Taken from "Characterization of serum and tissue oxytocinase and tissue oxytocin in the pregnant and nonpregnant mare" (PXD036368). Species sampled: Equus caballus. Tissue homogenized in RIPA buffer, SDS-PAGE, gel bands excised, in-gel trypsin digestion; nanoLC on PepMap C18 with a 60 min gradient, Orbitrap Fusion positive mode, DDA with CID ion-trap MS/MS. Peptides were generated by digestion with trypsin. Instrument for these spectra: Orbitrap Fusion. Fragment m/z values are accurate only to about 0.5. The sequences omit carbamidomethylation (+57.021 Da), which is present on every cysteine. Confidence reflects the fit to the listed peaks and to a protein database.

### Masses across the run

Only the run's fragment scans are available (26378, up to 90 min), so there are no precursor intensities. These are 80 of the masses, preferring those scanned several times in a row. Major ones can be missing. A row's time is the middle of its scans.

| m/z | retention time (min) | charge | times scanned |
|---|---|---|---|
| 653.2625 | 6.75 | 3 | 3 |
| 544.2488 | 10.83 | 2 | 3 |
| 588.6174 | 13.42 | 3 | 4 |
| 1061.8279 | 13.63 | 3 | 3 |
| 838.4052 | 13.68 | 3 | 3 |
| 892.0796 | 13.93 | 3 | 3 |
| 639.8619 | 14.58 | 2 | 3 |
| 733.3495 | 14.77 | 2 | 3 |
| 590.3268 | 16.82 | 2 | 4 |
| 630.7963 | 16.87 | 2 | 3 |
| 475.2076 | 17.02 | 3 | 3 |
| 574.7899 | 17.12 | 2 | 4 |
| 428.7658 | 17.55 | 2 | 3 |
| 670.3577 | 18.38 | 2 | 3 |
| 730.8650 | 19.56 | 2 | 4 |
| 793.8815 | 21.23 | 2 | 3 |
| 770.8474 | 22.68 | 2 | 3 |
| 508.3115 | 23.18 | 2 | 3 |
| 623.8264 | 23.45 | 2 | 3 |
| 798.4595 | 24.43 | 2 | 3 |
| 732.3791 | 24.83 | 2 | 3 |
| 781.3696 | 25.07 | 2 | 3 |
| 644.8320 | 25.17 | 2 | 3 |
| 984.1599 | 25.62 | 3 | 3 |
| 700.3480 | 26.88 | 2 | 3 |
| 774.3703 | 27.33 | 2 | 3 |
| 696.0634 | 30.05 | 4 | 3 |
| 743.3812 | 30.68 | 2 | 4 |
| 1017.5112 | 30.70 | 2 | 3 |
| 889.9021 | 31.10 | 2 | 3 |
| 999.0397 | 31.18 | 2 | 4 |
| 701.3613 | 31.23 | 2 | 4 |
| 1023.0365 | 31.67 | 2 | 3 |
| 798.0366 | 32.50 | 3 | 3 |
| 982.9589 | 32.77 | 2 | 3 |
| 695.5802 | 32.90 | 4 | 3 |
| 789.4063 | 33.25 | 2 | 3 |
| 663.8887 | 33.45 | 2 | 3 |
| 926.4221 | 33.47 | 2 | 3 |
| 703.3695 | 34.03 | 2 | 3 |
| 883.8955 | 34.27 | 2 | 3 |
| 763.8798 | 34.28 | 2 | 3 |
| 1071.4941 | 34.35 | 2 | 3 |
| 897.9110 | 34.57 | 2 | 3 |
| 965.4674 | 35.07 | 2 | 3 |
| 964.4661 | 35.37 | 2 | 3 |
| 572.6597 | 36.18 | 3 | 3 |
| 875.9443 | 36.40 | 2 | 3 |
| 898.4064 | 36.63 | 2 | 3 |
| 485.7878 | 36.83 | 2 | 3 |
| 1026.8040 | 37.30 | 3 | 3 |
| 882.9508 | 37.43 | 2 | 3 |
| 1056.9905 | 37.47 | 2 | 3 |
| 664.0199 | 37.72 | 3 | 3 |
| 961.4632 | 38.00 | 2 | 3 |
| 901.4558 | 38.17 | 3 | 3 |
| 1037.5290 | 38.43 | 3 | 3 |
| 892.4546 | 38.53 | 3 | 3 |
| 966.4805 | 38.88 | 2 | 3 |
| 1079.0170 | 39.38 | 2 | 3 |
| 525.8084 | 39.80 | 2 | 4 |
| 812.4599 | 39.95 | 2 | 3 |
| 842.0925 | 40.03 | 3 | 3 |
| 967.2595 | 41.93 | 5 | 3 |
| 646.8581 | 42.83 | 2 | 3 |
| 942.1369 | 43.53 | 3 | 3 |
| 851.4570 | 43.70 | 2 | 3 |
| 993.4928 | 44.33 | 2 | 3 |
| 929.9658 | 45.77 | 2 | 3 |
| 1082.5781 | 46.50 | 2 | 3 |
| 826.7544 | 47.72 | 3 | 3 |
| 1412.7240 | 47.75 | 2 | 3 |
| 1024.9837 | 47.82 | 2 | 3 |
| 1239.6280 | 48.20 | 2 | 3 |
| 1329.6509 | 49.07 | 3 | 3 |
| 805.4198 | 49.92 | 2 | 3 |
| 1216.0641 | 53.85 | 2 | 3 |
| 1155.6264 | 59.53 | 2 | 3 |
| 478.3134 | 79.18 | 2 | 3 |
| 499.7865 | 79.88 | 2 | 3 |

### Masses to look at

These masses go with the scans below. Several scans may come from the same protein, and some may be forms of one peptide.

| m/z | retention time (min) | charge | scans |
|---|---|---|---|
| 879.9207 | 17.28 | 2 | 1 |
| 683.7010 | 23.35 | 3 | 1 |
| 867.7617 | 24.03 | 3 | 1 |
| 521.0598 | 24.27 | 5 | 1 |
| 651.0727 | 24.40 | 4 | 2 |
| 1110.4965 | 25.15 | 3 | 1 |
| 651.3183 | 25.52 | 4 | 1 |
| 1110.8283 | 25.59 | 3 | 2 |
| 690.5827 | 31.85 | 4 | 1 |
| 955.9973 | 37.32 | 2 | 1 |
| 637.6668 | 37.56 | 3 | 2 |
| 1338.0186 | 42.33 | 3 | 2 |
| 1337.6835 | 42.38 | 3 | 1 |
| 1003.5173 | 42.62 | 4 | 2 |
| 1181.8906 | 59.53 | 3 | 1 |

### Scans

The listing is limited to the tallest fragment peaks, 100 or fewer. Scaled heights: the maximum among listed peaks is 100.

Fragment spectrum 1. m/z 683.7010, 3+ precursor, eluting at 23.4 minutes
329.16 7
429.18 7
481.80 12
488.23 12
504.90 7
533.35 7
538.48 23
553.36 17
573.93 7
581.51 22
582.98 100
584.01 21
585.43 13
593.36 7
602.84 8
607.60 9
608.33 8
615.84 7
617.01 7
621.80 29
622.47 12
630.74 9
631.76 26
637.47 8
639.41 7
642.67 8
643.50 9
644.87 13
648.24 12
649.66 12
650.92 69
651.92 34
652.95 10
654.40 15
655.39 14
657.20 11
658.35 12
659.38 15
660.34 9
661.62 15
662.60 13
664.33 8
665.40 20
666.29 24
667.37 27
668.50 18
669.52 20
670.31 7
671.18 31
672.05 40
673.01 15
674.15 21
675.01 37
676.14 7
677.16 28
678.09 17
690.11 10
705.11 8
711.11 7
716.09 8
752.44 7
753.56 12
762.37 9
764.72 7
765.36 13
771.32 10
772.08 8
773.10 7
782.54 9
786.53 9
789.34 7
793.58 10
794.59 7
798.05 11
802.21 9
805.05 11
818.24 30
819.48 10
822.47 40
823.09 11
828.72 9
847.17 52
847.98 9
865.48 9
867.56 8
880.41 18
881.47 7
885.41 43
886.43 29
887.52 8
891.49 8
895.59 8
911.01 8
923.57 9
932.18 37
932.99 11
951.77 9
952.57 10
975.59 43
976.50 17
What each peak is: 637.47 = y5, 765.36 = y6, 880.41 = y7, 504.90 = y8²⁺, 533.35 = y9²⁺, 582.98 = y10²⁺, 690.11 = y12²⁺, 818.24 = y14²⁺, 847.17 = y15²⁺, 932.18 = y17²⁺, 975.59 = y18²⁺, 650.92 = y18³⁺, 671.18 = b7, 885.41 = b9, 585.43 = b12²⁺, 771.32 = b15²⁺, 895.59 = b17²⁺, 752.44 = b8-H2O, 881.47 = y7 13C, 886.43 = b9 13C
Proposed peptide: VSGLGEKVDVGKDQEFTIK
Certainty: 99%
Protein: Filamin A (FLNA, F7BH02)

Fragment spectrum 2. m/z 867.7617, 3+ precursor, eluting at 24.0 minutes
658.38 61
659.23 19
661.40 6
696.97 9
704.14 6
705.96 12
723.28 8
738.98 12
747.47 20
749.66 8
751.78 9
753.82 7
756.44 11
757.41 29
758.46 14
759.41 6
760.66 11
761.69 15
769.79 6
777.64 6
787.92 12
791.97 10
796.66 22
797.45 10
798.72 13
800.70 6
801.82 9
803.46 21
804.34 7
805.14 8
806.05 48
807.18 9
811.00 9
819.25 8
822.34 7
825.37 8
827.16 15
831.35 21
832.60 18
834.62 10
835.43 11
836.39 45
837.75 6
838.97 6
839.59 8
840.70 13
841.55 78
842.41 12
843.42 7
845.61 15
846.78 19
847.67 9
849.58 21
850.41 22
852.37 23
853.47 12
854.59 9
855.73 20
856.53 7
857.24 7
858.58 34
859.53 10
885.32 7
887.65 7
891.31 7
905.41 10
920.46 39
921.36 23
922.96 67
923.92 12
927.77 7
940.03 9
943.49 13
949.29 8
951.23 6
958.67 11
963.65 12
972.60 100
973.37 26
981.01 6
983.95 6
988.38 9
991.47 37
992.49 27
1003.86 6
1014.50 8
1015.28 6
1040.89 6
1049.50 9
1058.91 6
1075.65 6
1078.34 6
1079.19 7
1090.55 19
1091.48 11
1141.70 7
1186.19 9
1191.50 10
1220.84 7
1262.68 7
What each peak is: 658.38 = y6, 757.41 = y7, 920.46 = y8, 991.47 = y9, 1090.55 = y10, 940.03 = y17²⁺, 723.28 = b6, 705.96 = b12²⁺, 756.44 = b13²⁺, 806.05 = b14²⁺, 841.55 = b15²⁺, 922.96 = b16²⁺, 972.60 = b17²⁺, 659.23 = y6 13C, 758.46 = y7 13C, 921.36 = y8 13C, 992.49 = y9 13C, 1091.48 = y10 13C
Proposed peptide: KTHIQDNHDGTYTVAYVPDLTGR
Certainty: 90%
Protein: Filamin A (FLNA, F7BH02)

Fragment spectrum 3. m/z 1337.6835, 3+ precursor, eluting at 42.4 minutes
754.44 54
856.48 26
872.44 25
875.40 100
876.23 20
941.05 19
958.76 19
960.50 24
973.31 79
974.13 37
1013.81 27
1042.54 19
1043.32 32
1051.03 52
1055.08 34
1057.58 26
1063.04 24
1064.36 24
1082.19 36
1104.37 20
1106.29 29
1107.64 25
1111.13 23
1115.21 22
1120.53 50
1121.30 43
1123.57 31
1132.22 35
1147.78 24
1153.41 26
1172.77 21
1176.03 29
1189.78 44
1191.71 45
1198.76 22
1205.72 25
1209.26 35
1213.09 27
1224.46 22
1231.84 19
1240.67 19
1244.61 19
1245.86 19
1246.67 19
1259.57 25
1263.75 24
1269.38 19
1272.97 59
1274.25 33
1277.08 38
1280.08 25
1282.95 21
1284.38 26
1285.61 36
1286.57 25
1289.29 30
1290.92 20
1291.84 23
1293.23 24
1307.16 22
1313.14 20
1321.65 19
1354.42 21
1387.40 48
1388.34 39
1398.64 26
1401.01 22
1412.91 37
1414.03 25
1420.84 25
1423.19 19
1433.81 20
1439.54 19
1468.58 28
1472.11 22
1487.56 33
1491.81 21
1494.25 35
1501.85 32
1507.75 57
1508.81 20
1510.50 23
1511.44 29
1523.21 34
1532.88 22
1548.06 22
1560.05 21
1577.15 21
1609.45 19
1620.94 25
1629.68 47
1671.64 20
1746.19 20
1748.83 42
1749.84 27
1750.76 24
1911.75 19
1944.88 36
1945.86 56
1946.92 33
What each peak is: 754.44 = y7, 1263.75 = y12, 1507.75 = y14, 1748.83 = y17, 1944.88 = y19, 973.31 = y19²⁺, 1051.03 = y21²⁺, 1240.67 = y24²⁺, 1468.58 = y28²⁺, 1082.19 = b19²⁺, 1132.22 = b20²⁺, 1209.26 = b22²⁺, 1423.19 = b26²⁺, 1629.68 = b30²⁺, 1246.67 = y12-NH3, 1508.81 = y14 13C, 1749.84 = y17 13C
Proposed peptide: FVPREEGPYEVEVTYDGVPVPGSPFPLEAVPPTKPSK
Certainty: 90%
Protein: Filamin A (FLNA, F7BH02)

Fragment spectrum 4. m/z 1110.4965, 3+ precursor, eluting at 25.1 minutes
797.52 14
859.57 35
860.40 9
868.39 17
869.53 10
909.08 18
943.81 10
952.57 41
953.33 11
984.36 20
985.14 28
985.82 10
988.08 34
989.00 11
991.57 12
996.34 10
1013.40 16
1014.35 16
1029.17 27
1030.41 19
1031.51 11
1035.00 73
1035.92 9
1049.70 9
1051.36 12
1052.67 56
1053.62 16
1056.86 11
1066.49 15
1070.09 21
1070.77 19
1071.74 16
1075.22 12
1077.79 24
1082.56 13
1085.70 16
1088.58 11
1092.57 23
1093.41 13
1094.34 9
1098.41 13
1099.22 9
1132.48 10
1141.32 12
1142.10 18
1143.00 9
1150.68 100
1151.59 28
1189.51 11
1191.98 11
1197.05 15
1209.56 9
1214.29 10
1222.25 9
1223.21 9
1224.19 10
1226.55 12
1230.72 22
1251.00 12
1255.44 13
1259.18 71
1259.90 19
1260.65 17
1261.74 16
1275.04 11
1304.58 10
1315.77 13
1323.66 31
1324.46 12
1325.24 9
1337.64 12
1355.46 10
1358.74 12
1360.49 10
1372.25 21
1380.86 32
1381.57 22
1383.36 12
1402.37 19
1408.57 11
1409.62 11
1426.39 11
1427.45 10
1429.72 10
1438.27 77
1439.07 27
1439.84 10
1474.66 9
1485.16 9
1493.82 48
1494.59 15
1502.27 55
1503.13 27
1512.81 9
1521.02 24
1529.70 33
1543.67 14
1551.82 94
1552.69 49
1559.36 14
What each peak is: 868.39 = y7, 1132.48 = y9, 1189.51 = y10, 1360.49 = y12, 1474.66 = y13, 859.57 = y15²⁺, 909.08 = y16²⁺, 952.57 = y17²⁺, 988.08 = y18²⁺, 1052.67 = y19²⁺, 1150.68 = y21²⁺, 1230.72 = y22²⁺, 1259.18 = y23²⁺, 1323.66 = y24²⁺, 1380.86 = y25²⁺, 1438.27 = y26²⁺, 1502.27 = y27²⁺, 1551.82 = y28²⁺, 1035.00 = y28³⁺, 1226.55 = b11, 1275.04 = b24²⁺, 1529.70 = b28²⁺, 1355.46 = b12 or b25²⁺, 869.53 = y7 13C
Proposed peptide: VQVQDNEGCPVEASVKDNGNGTYSCSYVPR
Certainty: 99%
Protein: Filamin A (FLNA, F7BH02)

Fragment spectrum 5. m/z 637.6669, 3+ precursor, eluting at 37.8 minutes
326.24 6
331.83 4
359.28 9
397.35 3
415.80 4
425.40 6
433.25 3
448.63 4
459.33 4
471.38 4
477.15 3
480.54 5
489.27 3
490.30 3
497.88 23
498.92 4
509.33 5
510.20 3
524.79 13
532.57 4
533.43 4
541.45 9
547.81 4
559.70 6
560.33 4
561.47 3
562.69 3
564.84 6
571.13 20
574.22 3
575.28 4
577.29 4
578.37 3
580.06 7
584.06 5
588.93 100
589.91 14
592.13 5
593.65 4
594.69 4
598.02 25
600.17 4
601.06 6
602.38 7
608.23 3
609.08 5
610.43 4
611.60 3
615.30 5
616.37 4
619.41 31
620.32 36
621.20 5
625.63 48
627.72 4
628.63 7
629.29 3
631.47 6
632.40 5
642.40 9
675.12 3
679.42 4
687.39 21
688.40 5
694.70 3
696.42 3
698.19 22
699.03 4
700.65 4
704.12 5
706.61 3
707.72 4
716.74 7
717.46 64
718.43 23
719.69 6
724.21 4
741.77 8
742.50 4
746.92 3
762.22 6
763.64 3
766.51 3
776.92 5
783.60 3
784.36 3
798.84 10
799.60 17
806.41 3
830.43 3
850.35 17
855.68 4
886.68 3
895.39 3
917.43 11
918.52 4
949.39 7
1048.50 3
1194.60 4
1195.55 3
What each peak is: 620.32 = y5, 717.46 = y6, 359.28 = y6²⁺, 830.43 = y7, 917.43 = y8, 895.39 = b9, 497.88 = b10²⁺, 541.45 = b11²⁺, 1194.60 = b12, 598.02 = b12²⁺, 588.93 = b12-H2O²⁺, 621.20 = y5 13C, 718.43 = y6 13C, 918.52 = y8 13C, 1195.55 = b12 13C
Proposed peptide: HTAVVSWGGVSIPNSPFR
Certainty: 90%
Protein: Filamin A (FLNA, F7BH02)

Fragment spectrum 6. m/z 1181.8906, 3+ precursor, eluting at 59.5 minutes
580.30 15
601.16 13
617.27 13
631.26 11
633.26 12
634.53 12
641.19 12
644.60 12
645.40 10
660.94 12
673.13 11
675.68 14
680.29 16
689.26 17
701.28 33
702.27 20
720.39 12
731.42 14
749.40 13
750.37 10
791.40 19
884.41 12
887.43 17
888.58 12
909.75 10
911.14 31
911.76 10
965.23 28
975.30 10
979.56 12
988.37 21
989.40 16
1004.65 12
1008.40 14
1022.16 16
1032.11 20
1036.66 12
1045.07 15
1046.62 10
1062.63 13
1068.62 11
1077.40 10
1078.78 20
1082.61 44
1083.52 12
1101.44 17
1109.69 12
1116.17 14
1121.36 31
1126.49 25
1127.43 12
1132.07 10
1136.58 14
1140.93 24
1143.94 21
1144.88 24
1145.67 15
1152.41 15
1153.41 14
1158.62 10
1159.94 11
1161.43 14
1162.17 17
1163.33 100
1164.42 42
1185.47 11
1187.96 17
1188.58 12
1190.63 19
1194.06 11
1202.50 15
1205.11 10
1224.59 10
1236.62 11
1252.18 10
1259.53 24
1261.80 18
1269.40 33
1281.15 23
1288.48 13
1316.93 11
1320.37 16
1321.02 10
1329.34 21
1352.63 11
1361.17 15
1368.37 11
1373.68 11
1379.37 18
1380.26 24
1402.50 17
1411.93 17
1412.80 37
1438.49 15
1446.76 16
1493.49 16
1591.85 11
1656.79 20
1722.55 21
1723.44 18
What each peak is: 701.28 = y7, 887.43 = y8, 988.37 = y9, 1101.44 = y10, 1202.50 = y11, 1402.50 = y13, 911.14 = y17²⁺, 1082.61 = y20²⁺, 1379.37 = b12, 1722.55 = b15, 1121.36 = b20²⁺, 1269.40 = b23-H2O²⁺, 1723.44 = b15 13C
Proposed peptide: DLGDGVYGFEYYPM[Oxidation]VPGTYTVTITWGGQNIGR selected as M+1
Certainty: 75%
Also possible: DLGDGVYGFEYYP[Oxidation]MVPGTYTVTITWGGQNIGR selected as M+1 (10%)
Protein: Filamin A (FLNA, F7BH02)

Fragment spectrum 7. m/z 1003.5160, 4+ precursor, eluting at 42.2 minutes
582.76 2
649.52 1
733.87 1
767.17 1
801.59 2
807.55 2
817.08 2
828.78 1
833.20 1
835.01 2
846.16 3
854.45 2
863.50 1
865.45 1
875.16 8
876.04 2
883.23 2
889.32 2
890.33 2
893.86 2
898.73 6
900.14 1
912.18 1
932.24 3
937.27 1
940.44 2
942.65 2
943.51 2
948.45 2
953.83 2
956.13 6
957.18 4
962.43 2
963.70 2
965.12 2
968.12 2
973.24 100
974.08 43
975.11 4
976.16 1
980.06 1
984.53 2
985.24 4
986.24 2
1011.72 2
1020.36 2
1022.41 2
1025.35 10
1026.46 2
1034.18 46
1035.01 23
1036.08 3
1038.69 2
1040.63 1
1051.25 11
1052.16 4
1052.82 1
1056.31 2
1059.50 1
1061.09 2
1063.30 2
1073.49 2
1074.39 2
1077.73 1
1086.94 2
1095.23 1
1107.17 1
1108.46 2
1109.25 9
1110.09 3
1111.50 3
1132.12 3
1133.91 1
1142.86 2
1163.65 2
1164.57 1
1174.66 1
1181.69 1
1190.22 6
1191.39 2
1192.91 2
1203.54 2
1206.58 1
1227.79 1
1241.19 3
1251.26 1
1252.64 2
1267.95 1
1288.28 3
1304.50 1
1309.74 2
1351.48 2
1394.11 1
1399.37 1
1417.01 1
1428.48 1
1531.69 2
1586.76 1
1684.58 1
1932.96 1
Same neutral mass as scan 3, in a different charge state and at about the same time. Shared peaks include that scan's b20²⁺, y19²⁺ and y21²⁺.
What each peak is: 875.16 = y17²⁺, 973.24 = y19²⁺, 1051.25 = y21²⁺, 1108.46 = y22²⁺, 1190.22 = y23²⁺, 956.13 = b16²⁺, 1132.12 = b20²⁺, 1025.35 = b18-H2O²⁺ or b18-NH3²⁺, 1034.18 = b18²⁺ or y29³⁺
Proposed peptide: FVPREEGPYEVEVTYDGVPVPGSPFPLEAVPPTKPSK
Certainty: 90%
Protein: Filamin A (FLNA, F7BH02)

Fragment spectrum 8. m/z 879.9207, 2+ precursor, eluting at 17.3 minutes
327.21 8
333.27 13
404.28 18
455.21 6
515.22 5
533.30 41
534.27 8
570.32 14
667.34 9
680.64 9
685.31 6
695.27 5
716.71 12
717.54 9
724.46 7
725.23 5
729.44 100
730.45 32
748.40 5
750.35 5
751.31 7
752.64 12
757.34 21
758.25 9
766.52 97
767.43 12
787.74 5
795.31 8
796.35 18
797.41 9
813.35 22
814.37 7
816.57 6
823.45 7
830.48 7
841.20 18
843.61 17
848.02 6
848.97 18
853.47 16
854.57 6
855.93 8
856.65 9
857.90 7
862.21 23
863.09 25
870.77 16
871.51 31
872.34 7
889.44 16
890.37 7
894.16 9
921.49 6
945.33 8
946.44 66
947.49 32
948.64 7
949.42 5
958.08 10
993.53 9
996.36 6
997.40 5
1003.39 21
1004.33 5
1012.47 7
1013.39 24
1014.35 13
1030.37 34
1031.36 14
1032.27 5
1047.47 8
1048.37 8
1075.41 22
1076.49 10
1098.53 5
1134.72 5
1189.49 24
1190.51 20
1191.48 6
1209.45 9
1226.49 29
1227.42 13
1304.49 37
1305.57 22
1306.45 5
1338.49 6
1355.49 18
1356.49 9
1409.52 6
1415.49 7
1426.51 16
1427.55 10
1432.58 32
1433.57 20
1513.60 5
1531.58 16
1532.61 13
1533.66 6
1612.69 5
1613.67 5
Relative to scan 4, the neutral mass is about 1570.64 Da lighter. Shared peaks include that scan's b11. Shifted by that mass, divided by the ion's charge: that scan's y27²⁺ to 716.71 (y13²⁺ here), y28²⁺ to 766.52 (y14²⁺ here).
What each peak is: 333.27 = y3, 404.28 = y4, 533.30 = y5, 729.44 = y7, 889.44 = y8, 946.44 = y9, 1075.41 = y10, 1189.49 = y11, 1304.49 = y12, 1432.58 = y13, 716.71 = y13²⁺, 1531.58 = y14, 766.52 = y14²⁺, 830.48 = y15²⁺, 327.21 = b3, 455.21 = b4, 570.32 = b5, 813.35 = b7, 1030.37 = b9, 1226.49 = b11, 1355.49 = b12, 1426.51 = b13, 1612.69 = b15, 515.22 = y5-H2O, 1415.49 = y13-NH3, 667.34 = b6-NH3, 795.31 = b7-H2O, 796.35 = b7-NH3, 1012.47 = b9-H2O, 1013.39 = b9-NH3, 1209.45 = b11-NH3, 1338.49 = b12-NH3, 1409.52 = b13-NH3, 870.77 = precursor-H2O²⁺, 534.27 = y5 13C, 730.45 = y7 13C, 797.41 = b7-NH3 13C, 814.37 = b7 13C, 890.37 = y8 13C, 947.49 = y9 13C, 1014.35 = b9-NH3 13C, 1031.36 = b9 13C, 1076.49 = y10 13C, 1190.51 = y11 13C, 1227.42 = b11 13C, 1305.57 = y12 13C, 1356.49 = b12 13C, 1427.55 = b13 13C, 1433.57 = y13 13C, 1532.61 = y14 13C, 1613.67 = b15 13C
Proposed peptide: VQVQDNEGCPVEASVK
Certainty: 99%
Protein: Filamin A (FLNA, F7BH02)

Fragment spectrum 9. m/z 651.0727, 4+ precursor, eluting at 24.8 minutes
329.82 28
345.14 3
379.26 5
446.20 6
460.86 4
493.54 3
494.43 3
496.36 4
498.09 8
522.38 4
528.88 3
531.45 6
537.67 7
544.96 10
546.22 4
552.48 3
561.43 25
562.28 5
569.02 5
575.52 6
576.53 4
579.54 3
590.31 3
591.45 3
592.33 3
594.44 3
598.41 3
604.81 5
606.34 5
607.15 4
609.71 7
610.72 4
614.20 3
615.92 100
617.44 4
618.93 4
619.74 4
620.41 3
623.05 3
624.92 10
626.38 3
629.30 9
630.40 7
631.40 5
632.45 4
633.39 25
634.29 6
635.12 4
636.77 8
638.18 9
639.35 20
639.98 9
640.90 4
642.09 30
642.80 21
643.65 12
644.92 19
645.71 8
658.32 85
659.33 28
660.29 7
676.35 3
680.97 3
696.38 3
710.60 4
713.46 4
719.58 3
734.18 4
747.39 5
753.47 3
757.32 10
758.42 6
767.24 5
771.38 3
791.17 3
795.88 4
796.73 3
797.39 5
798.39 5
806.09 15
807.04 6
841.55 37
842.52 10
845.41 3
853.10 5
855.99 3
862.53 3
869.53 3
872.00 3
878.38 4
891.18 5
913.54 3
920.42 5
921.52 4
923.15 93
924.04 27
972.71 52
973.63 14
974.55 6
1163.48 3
Same neutral mass as scan 2, in a different charge state. Recurring here: scan 2's b14²⁺, b15²⁺, b16²⁺, b17²⁺, y6 and y8.
What each peak is: 446.20 = y4, 658.32 = y6, 329.82 = y6²⁺, 920.42 = y8, 806.09 = b14²⁺, 841.55 = b15²⁺, 923.15 = b16²⁺, 972.71 = b17²⁺, 561.43 = y5 or b15³⁺, 659.33 = y6 13C
Proposed peptide: KTHIQDNHDGTYTVAYVPDLTGR
Certainty: 90%
Protein: Filamin A (FLNA, F7BH02)

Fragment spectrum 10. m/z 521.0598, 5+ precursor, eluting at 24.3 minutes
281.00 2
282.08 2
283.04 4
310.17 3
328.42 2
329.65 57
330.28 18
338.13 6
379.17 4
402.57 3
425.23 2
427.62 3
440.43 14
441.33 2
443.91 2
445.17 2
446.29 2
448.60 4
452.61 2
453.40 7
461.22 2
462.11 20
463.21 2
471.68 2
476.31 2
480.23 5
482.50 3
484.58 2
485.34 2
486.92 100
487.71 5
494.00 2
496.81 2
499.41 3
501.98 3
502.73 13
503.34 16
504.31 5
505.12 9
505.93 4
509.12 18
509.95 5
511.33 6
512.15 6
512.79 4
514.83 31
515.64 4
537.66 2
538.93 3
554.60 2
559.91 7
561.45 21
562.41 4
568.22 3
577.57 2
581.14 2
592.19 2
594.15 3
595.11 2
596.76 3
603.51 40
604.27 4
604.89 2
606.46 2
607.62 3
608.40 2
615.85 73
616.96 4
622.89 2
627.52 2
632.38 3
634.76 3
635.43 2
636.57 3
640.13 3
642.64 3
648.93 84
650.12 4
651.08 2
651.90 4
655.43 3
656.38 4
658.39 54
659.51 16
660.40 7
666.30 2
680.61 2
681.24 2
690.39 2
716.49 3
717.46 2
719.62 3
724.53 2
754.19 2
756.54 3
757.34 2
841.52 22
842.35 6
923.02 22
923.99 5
Same neutral mass as scan 2, at another charge and at about the same time. The peaks in common include scan 2's b15²⁺, b16²⁺ and y6.
What each peak is: 658.39 = y6, 329.65 = y6²⁺, 480.23 = b4, 841.52 = b15²⁺, 923.02 = b16²⁺, 648.93 = b17³⁺, 561.45 = y5 or b15³⁺, 659.51 = y6 13C
Proposed peptide: KTHIQDNHDGTYTVAYVPDLTGR
Certainty: 99%
Protein: Filamin A (FLNA, F7BH02)

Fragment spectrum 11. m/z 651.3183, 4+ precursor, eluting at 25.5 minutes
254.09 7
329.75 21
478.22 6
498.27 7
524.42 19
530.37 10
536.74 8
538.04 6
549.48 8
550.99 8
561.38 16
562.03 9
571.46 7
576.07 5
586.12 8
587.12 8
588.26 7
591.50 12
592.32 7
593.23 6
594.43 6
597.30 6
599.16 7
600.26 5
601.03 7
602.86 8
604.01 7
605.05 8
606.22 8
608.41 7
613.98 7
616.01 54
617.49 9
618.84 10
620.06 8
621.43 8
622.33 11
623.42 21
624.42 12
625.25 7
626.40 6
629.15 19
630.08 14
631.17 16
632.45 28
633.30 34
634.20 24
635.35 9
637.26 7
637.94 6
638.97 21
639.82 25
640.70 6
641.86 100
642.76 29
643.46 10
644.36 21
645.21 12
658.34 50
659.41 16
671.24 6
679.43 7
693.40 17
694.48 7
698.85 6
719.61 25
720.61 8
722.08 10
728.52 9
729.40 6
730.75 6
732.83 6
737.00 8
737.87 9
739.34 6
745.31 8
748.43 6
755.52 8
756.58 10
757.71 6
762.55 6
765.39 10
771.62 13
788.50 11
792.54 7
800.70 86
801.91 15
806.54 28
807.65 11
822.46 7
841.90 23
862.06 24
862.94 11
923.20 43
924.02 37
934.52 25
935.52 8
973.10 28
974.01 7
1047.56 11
Compared with scan 2, this peptide measures about 0.98 Da heavier. Recurring here: scan 2's b14²⁺, b15²⁺, b16²⁺, b17²⁺ and y6.
What each peak is: 561.38 = y5, 658.34 = y6, 728.52 = y13²⁺, 608.41 = b5, 806.54 = b14²⁺, 841.90 = b15²⁺, 923.20 = b16²⁺, 973.10 = b17²⁺, 616.01 = b16³⁺ or b11-H2O²⁺, 659.41 = y6 13C
Proposed peptide: KTHIQDN[Deamidated]HDGTYTVAYVPDLTGR
Certainty: 65%
Also possible: KTHIQ[Deamidated]DNHDGTYTVAYVPDLTGR (10%)
Protein: Filamin A (FLNA, F7BH02), if the peptide is right

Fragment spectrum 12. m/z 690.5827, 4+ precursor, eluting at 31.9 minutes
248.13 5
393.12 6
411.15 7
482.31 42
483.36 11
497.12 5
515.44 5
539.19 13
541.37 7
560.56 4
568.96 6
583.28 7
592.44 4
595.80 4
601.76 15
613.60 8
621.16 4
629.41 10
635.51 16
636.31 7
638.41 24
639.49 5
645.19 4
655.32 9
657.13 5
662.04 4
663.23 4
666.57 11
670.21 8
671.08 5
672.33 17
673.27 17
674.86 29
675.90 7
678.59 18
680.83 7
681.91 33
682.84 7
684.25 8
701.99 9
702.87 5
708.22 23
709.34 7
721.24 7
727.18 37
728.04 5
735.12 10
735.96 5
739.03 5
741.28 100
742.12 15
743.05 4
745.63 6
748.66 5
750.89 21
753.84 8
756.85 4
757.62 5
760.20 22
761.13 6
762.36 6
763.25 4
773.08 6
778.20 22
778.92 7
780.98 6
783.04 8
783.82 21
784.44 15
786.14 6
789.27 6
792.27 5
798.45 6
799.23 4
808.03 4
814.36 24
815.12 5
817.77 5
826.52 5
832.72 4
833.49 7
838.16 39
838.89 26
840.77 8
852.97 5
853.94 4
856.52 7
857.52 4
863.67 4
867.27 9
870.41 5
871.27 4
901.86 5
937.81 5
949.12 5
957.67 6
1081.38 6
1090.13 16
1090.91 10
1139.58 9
What each peak is: 482.31 = y4, 638.41 = y6, 856.52 = y8, 957.67 = y9, 741.28 = y20³⁺, 838.16 = y22³⁺, 248.13 = b2, 411.15 = b3, 539.19 = b4, 601.76 = b15³⁺, 635.51 = b16³⁺, 708.22 = b18³⁺, 1090.13 = b19²⁺, 727.18 = b19³⁺, 1139.58 = b20²⁺, 760.20 = b20³⁺, 783.82 = b13²⁺ or y21³⁺, 867.27 = b7-NH3 or y23³⁺, 483.36 = y4 13C, 639.49 = y6 13C, 857.52 = y8 13C
Proposed peptide: CSYQPTM[Oxidation]EGIHM[Oxidation]VHVTFAGVPIPR
Certainty: 99%
Protein: Filamin A (FLNA, F7BH02)

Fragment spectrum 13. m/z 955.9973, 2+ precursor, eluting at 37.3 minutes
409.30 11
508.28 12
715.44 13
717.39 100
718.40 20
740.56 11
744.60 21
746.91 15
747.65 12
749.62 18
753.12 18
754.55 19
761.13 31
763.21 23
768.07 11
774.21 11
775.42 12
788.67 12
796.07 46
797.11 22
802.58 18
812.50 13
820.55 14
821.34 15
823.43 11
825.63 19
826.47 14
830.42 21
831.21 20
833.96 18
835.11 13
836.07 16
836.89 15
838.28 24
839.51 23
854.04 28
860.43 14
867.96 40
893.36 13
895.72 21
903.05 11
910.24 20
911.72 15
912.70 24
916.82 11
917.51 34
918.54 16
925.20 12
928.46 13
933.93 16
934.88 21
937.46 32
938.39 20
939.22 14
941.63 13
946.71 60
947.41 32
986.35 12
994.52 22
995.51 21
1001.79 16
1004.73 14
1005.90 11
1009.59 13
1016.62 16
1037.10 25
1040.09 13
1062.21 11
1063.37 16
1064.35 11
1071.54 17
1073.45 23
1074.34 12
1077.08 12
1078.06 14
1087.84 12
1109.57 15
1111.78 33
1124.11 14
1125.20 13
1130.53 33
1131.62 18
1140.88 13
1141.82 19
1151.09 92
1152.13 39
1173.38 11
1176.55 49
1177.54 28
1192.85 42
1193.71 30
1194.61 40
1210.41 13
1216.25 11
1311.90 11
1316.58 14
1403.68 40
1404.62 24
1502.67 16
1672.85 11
Same neutral mass as scan 5, in a different charge state. The peaks in common include that scan's b12, y6, y7 and y8.
What each peak is: 717.39 = y6, 830.42 = y7, 917.51 = y8, 1016.62 = y9, 1073.45 = y10, 1130.53 = y11, 1316.58 = y12, 1403.68 = y13, 1502.67 = y14, 1672.85 = y16, 409.30 = b4, 508.28 = b5, 838.28 = b8, 994.52 = b10, 1194.61 = b12, 1176.55 = b12-H2O, 946.71 = precursor-H2O²⁺, 718.40 = y6 13C, 918.54 = y8 13C, 1074.34 = y10 13C, 1131.62 = y11 13C, 1177.54 = b12-H2O 13C, 1404.62 = y13 13C
Proposed peptide: HTAVVSWGGVSIPNSPFR
Certainty: 99%
Protein: Filamin A (FLNA, F7BH02)

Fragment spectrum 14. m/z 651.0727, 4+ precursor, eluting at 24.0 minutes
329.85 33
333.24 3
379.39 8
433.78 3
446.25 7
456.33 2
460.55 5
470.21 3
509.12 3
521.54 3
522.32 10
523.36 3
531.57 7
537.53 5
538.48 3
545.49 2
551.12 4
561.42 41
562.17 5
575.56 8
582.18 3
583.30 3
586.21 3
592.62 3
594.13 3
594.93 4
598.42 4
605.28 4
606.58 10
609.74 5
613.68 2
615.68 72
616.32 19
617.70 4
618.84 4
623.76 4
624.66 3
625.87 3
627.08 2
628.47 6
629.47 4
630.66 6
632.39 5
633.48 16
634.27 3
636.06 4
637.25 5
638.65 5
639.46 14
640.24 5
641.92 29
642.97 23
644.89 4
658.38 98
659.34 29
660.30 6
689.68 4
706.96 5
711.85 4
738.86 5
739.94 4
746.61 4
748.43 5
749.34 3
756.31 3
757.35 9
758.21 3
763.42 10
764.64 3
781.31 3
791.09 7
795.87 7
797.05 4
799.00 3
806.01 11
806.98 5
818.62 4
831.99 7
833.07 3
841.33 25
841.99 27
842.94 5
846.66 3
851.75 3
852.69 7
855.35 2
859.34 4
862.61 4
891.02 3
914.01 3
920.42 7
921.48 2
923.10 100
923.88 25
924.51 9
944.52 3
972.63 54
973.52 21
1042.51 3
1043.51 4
Same precursor as scan 9. The peaks in common include that scan's b14²⁺, b15²⁺, b16²⁺, b17²⁺, y4, y6, y6²⁺ and y8.
What each peak is: 333.24 = y3, 446.25 = y4, 561.42 = y5, 658.38 = y6, 329.85 = y6²⁺, 920.42 = y8, 806.01 = b14²⁺, 841.33 = b15²⁺, 923.10 = b16²⁺, 972.63 = b17²⁺, 615.68 = b16³⁺ or b11-H2O²⁺, 659.34 = y6 13C, 921.48 = y8 13C
Proposed peptide: KTHIQDNHDGTYTVAYVPDLTGR
Certainty: 99%
Protein: Filamin A (FLNA, F7BH02)

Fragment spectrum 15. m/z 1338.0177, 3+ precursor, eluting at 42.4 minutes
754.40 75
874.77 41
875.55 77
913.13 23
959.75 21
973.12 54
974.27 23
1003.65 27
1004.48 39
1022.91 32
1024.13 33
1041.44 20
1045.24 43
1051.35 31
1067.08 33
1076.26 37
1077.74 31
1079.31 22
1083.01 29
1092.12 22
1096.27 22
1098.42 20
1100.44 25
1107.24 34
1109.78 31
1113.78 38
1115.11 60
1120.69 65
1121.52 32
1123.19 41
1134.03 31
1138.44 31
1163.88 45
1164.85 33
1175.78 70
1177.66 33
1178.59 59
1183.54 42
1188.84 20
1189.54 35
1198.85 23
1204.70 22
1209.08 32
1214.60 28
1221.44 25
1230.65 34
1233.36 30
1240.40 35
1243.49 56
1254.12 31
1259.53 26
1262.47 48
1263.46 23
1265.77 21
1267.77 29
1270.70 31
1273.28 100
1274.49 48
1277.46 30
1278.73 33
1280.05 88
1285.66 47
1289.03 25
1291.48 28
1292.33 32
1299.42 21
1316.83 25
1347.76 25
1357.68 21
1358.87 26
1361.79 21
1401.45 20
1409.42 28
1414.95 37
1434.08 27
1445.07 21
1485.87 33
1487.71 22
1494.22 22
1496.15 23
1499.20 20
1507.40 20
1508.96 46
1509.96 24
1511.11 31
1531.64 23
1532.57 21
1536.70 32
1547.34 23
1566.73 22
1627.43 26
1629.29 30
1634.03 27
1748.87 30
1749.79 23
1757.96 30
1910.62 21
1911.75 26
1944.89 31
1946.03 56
What each peak is: 754.40 = y7, 1748.87 = y17, 1944.89 = y19, 973.12 = y19²⁺, 1022.91 = y20²⁺, 1051.35 = y21²⁺, 1627.43 = y31²⁺, 1204.70 = b10, 1531.64 = b13, 1083.01 = b19²⁺, 1209.08 = b22²⁺, 1629.29 = b30²⁺, 1289.03 = y36³⁺ or b36³⁺, 1532.57 = b13 13C, 1749.79 = y17 13C
Proposed peptide: FVPREEGPYEVEVTYDGVPVPGSPFPLEAVPPTKPSK selected as M+1
Certainty: 90%
Protein: Filamin A (FLNA, F7BH02)

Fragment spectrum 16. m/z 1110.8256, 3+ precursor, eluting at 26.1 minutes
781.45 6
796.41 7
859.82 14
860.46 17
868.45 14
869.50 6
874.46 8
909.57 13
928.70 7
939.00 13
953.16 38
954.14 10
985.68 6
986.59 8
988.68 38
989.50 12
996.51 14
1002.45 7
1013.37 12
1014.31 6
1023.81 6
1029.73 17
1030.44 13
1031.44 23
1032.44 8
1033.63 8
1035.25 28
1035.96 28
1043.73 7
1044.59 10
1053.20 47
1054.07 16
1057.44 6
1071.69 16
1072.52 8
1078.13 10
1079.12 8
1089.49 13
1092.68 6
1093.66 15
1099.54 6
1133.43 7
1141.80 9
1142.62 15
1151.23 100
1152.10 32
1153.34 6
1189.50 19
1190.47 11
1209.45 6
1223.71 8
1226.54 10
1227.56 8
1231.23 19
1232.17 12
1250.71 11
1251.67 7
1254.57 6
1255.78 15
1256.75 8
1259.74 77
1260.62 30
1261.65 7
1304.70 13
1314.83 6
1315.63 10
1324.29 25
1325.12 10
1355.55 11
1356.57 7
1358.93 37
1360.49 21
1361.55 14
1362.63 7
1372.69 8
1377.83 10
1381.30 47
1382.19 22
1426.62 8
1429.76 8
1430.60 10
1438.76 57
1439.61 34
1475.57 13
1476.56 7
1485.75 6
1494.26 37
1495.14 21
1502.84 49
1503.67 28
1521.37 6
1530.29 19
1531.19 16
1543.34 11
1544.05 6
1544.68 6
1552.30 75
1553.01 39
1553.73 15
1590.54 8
Against scan 4, the neutral mass is about 0.99 Da heavier. The peaks in common include that scan's b11, y7, y10, y15²⁺, y16²⁺, y25²⁺, y26²⁺ and y28²⁺.
What each peak is: 781.45 = y6, 868.45 = y7, 1031.44 = y8, 1189.50 = y10, 1304.70 = y11, 1475.57 = y13, 1590.54 = y14, 859.82 = y15²⁺, 909.57 = y16²⁺, 953.16 = y17²⁺, 988.68 = y18²⁺, 1053.20 = y19²⁺, 1151.23 = y21²⁺, 1231.23 = y22²⁺, 1259.74 = y23²⁺, 1324.29 = y24²⁺, 1381.30 = y25²⁺, 1438.76 = y26²⁺, 1502.84 = y27²⁺, 1552.30 = y28²⁺, 1030.44 = b9, 1226.54 = b11, 1426.62 = b13, 928.70 = b17²⁺, 985.68 = b18²⁺, 1071.69 = b20²⁺, 1530.29 = b28²⁺, 1209.45 = b11-NH3, 1013.37 = b9-NH3 or y8-H2O, 1355.55 = b12 or b25²⁺, 869.50 = y7 13C, 1032.44 = y8 13C, 1190.47 = y10 13C, 1227.56 = b11 13C, 1476.56 = y13 13C
Proposed peptide: VQVQDNEGCPVEASVKDNGN[Deamidated]GTYSCSYVPR
Certainty: 80%
Also possible: VQVQDNEGCPVEASVKDN[Deamidated]GNGTYSCSYVPR (15%)
Protein: Filamin A (FLNA, F7BH02)

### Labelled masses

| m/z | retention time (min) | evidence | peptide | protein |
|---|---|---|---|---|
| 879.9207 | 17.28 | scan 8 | VQVQDNEGCPVEASVK | FLNA |
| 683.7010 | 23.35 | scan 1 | VSGLGEKVDVGKDQEFTIK | FLNA |
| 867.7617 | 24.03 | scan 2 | KTHIQDNHDGTYTVAYVPDLTGR | FLNA |
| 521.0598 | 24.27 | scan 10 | KTHIQDNHDGTYTVAYVPDLTGR | FLNA |
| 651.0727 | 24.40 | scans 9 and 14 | KTHIQDNHDGTYTVAYVPDLTGR | FLNA |
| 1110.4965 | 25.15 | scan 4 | VQVQDNEGCPVEASVKDNGNGTYSCSYVPR | FLNA |
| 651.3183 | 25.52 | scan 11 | KTHIQDN[Deamidated]HDGTYTVAYVPDLTGR (uncertain) | FLNA, if the peptide is right |
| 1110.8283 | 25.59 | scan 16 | VQVQDNEGCPVEASVKDNGN[Deamidated]GTYSCSYVPR (site uncertain) | FLNA |
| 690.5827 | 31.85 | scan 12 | CSYQPTM[Oxidation]EGIHM[Oxidation]VHVTFAGVPIPR | FLNA |
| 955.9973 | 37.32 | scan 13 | HTAVVSWGGVSIPNSPFR | FLNA |
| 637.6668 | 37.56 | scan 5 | HTAVVSWGGVSIPNSPFR | FLNA |
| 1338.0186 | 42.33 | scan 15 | FVPREEGPYEVEVTYDGVPVPGSPFPLEAVPPTKPSK selected as M+1 | FLNA |
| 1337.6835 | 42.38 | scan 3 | FVPREEGPYEVEVTYDGVPVPGSPFPLEAVPPTKPSK | FLNA |
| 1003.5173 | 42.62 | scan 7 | FVPREEGPYEVEVTYDGVPVPGSPFPLEAVPPTKPSK | FLNA |
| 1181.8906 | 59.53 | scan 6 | DLGDGVYGFEYYPM[Oxidation]VPGTYTVTITWGGQNIGR selected as M+1 (site uncertain) | FLNA |

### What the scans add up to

- Scans 1, 2, 3, 4, 5, 6, 7, 8, 9, 10, 12, 13, 14, 15 and 16: 8 peptides of Filamin A (FLNA, F7BH02). These scans cover residues 444-467, 532-563, 709-738, 743-760, 976-994, 1033-1069 and 1593-1615 of its 2647 residues. Scan 11 may belong here too.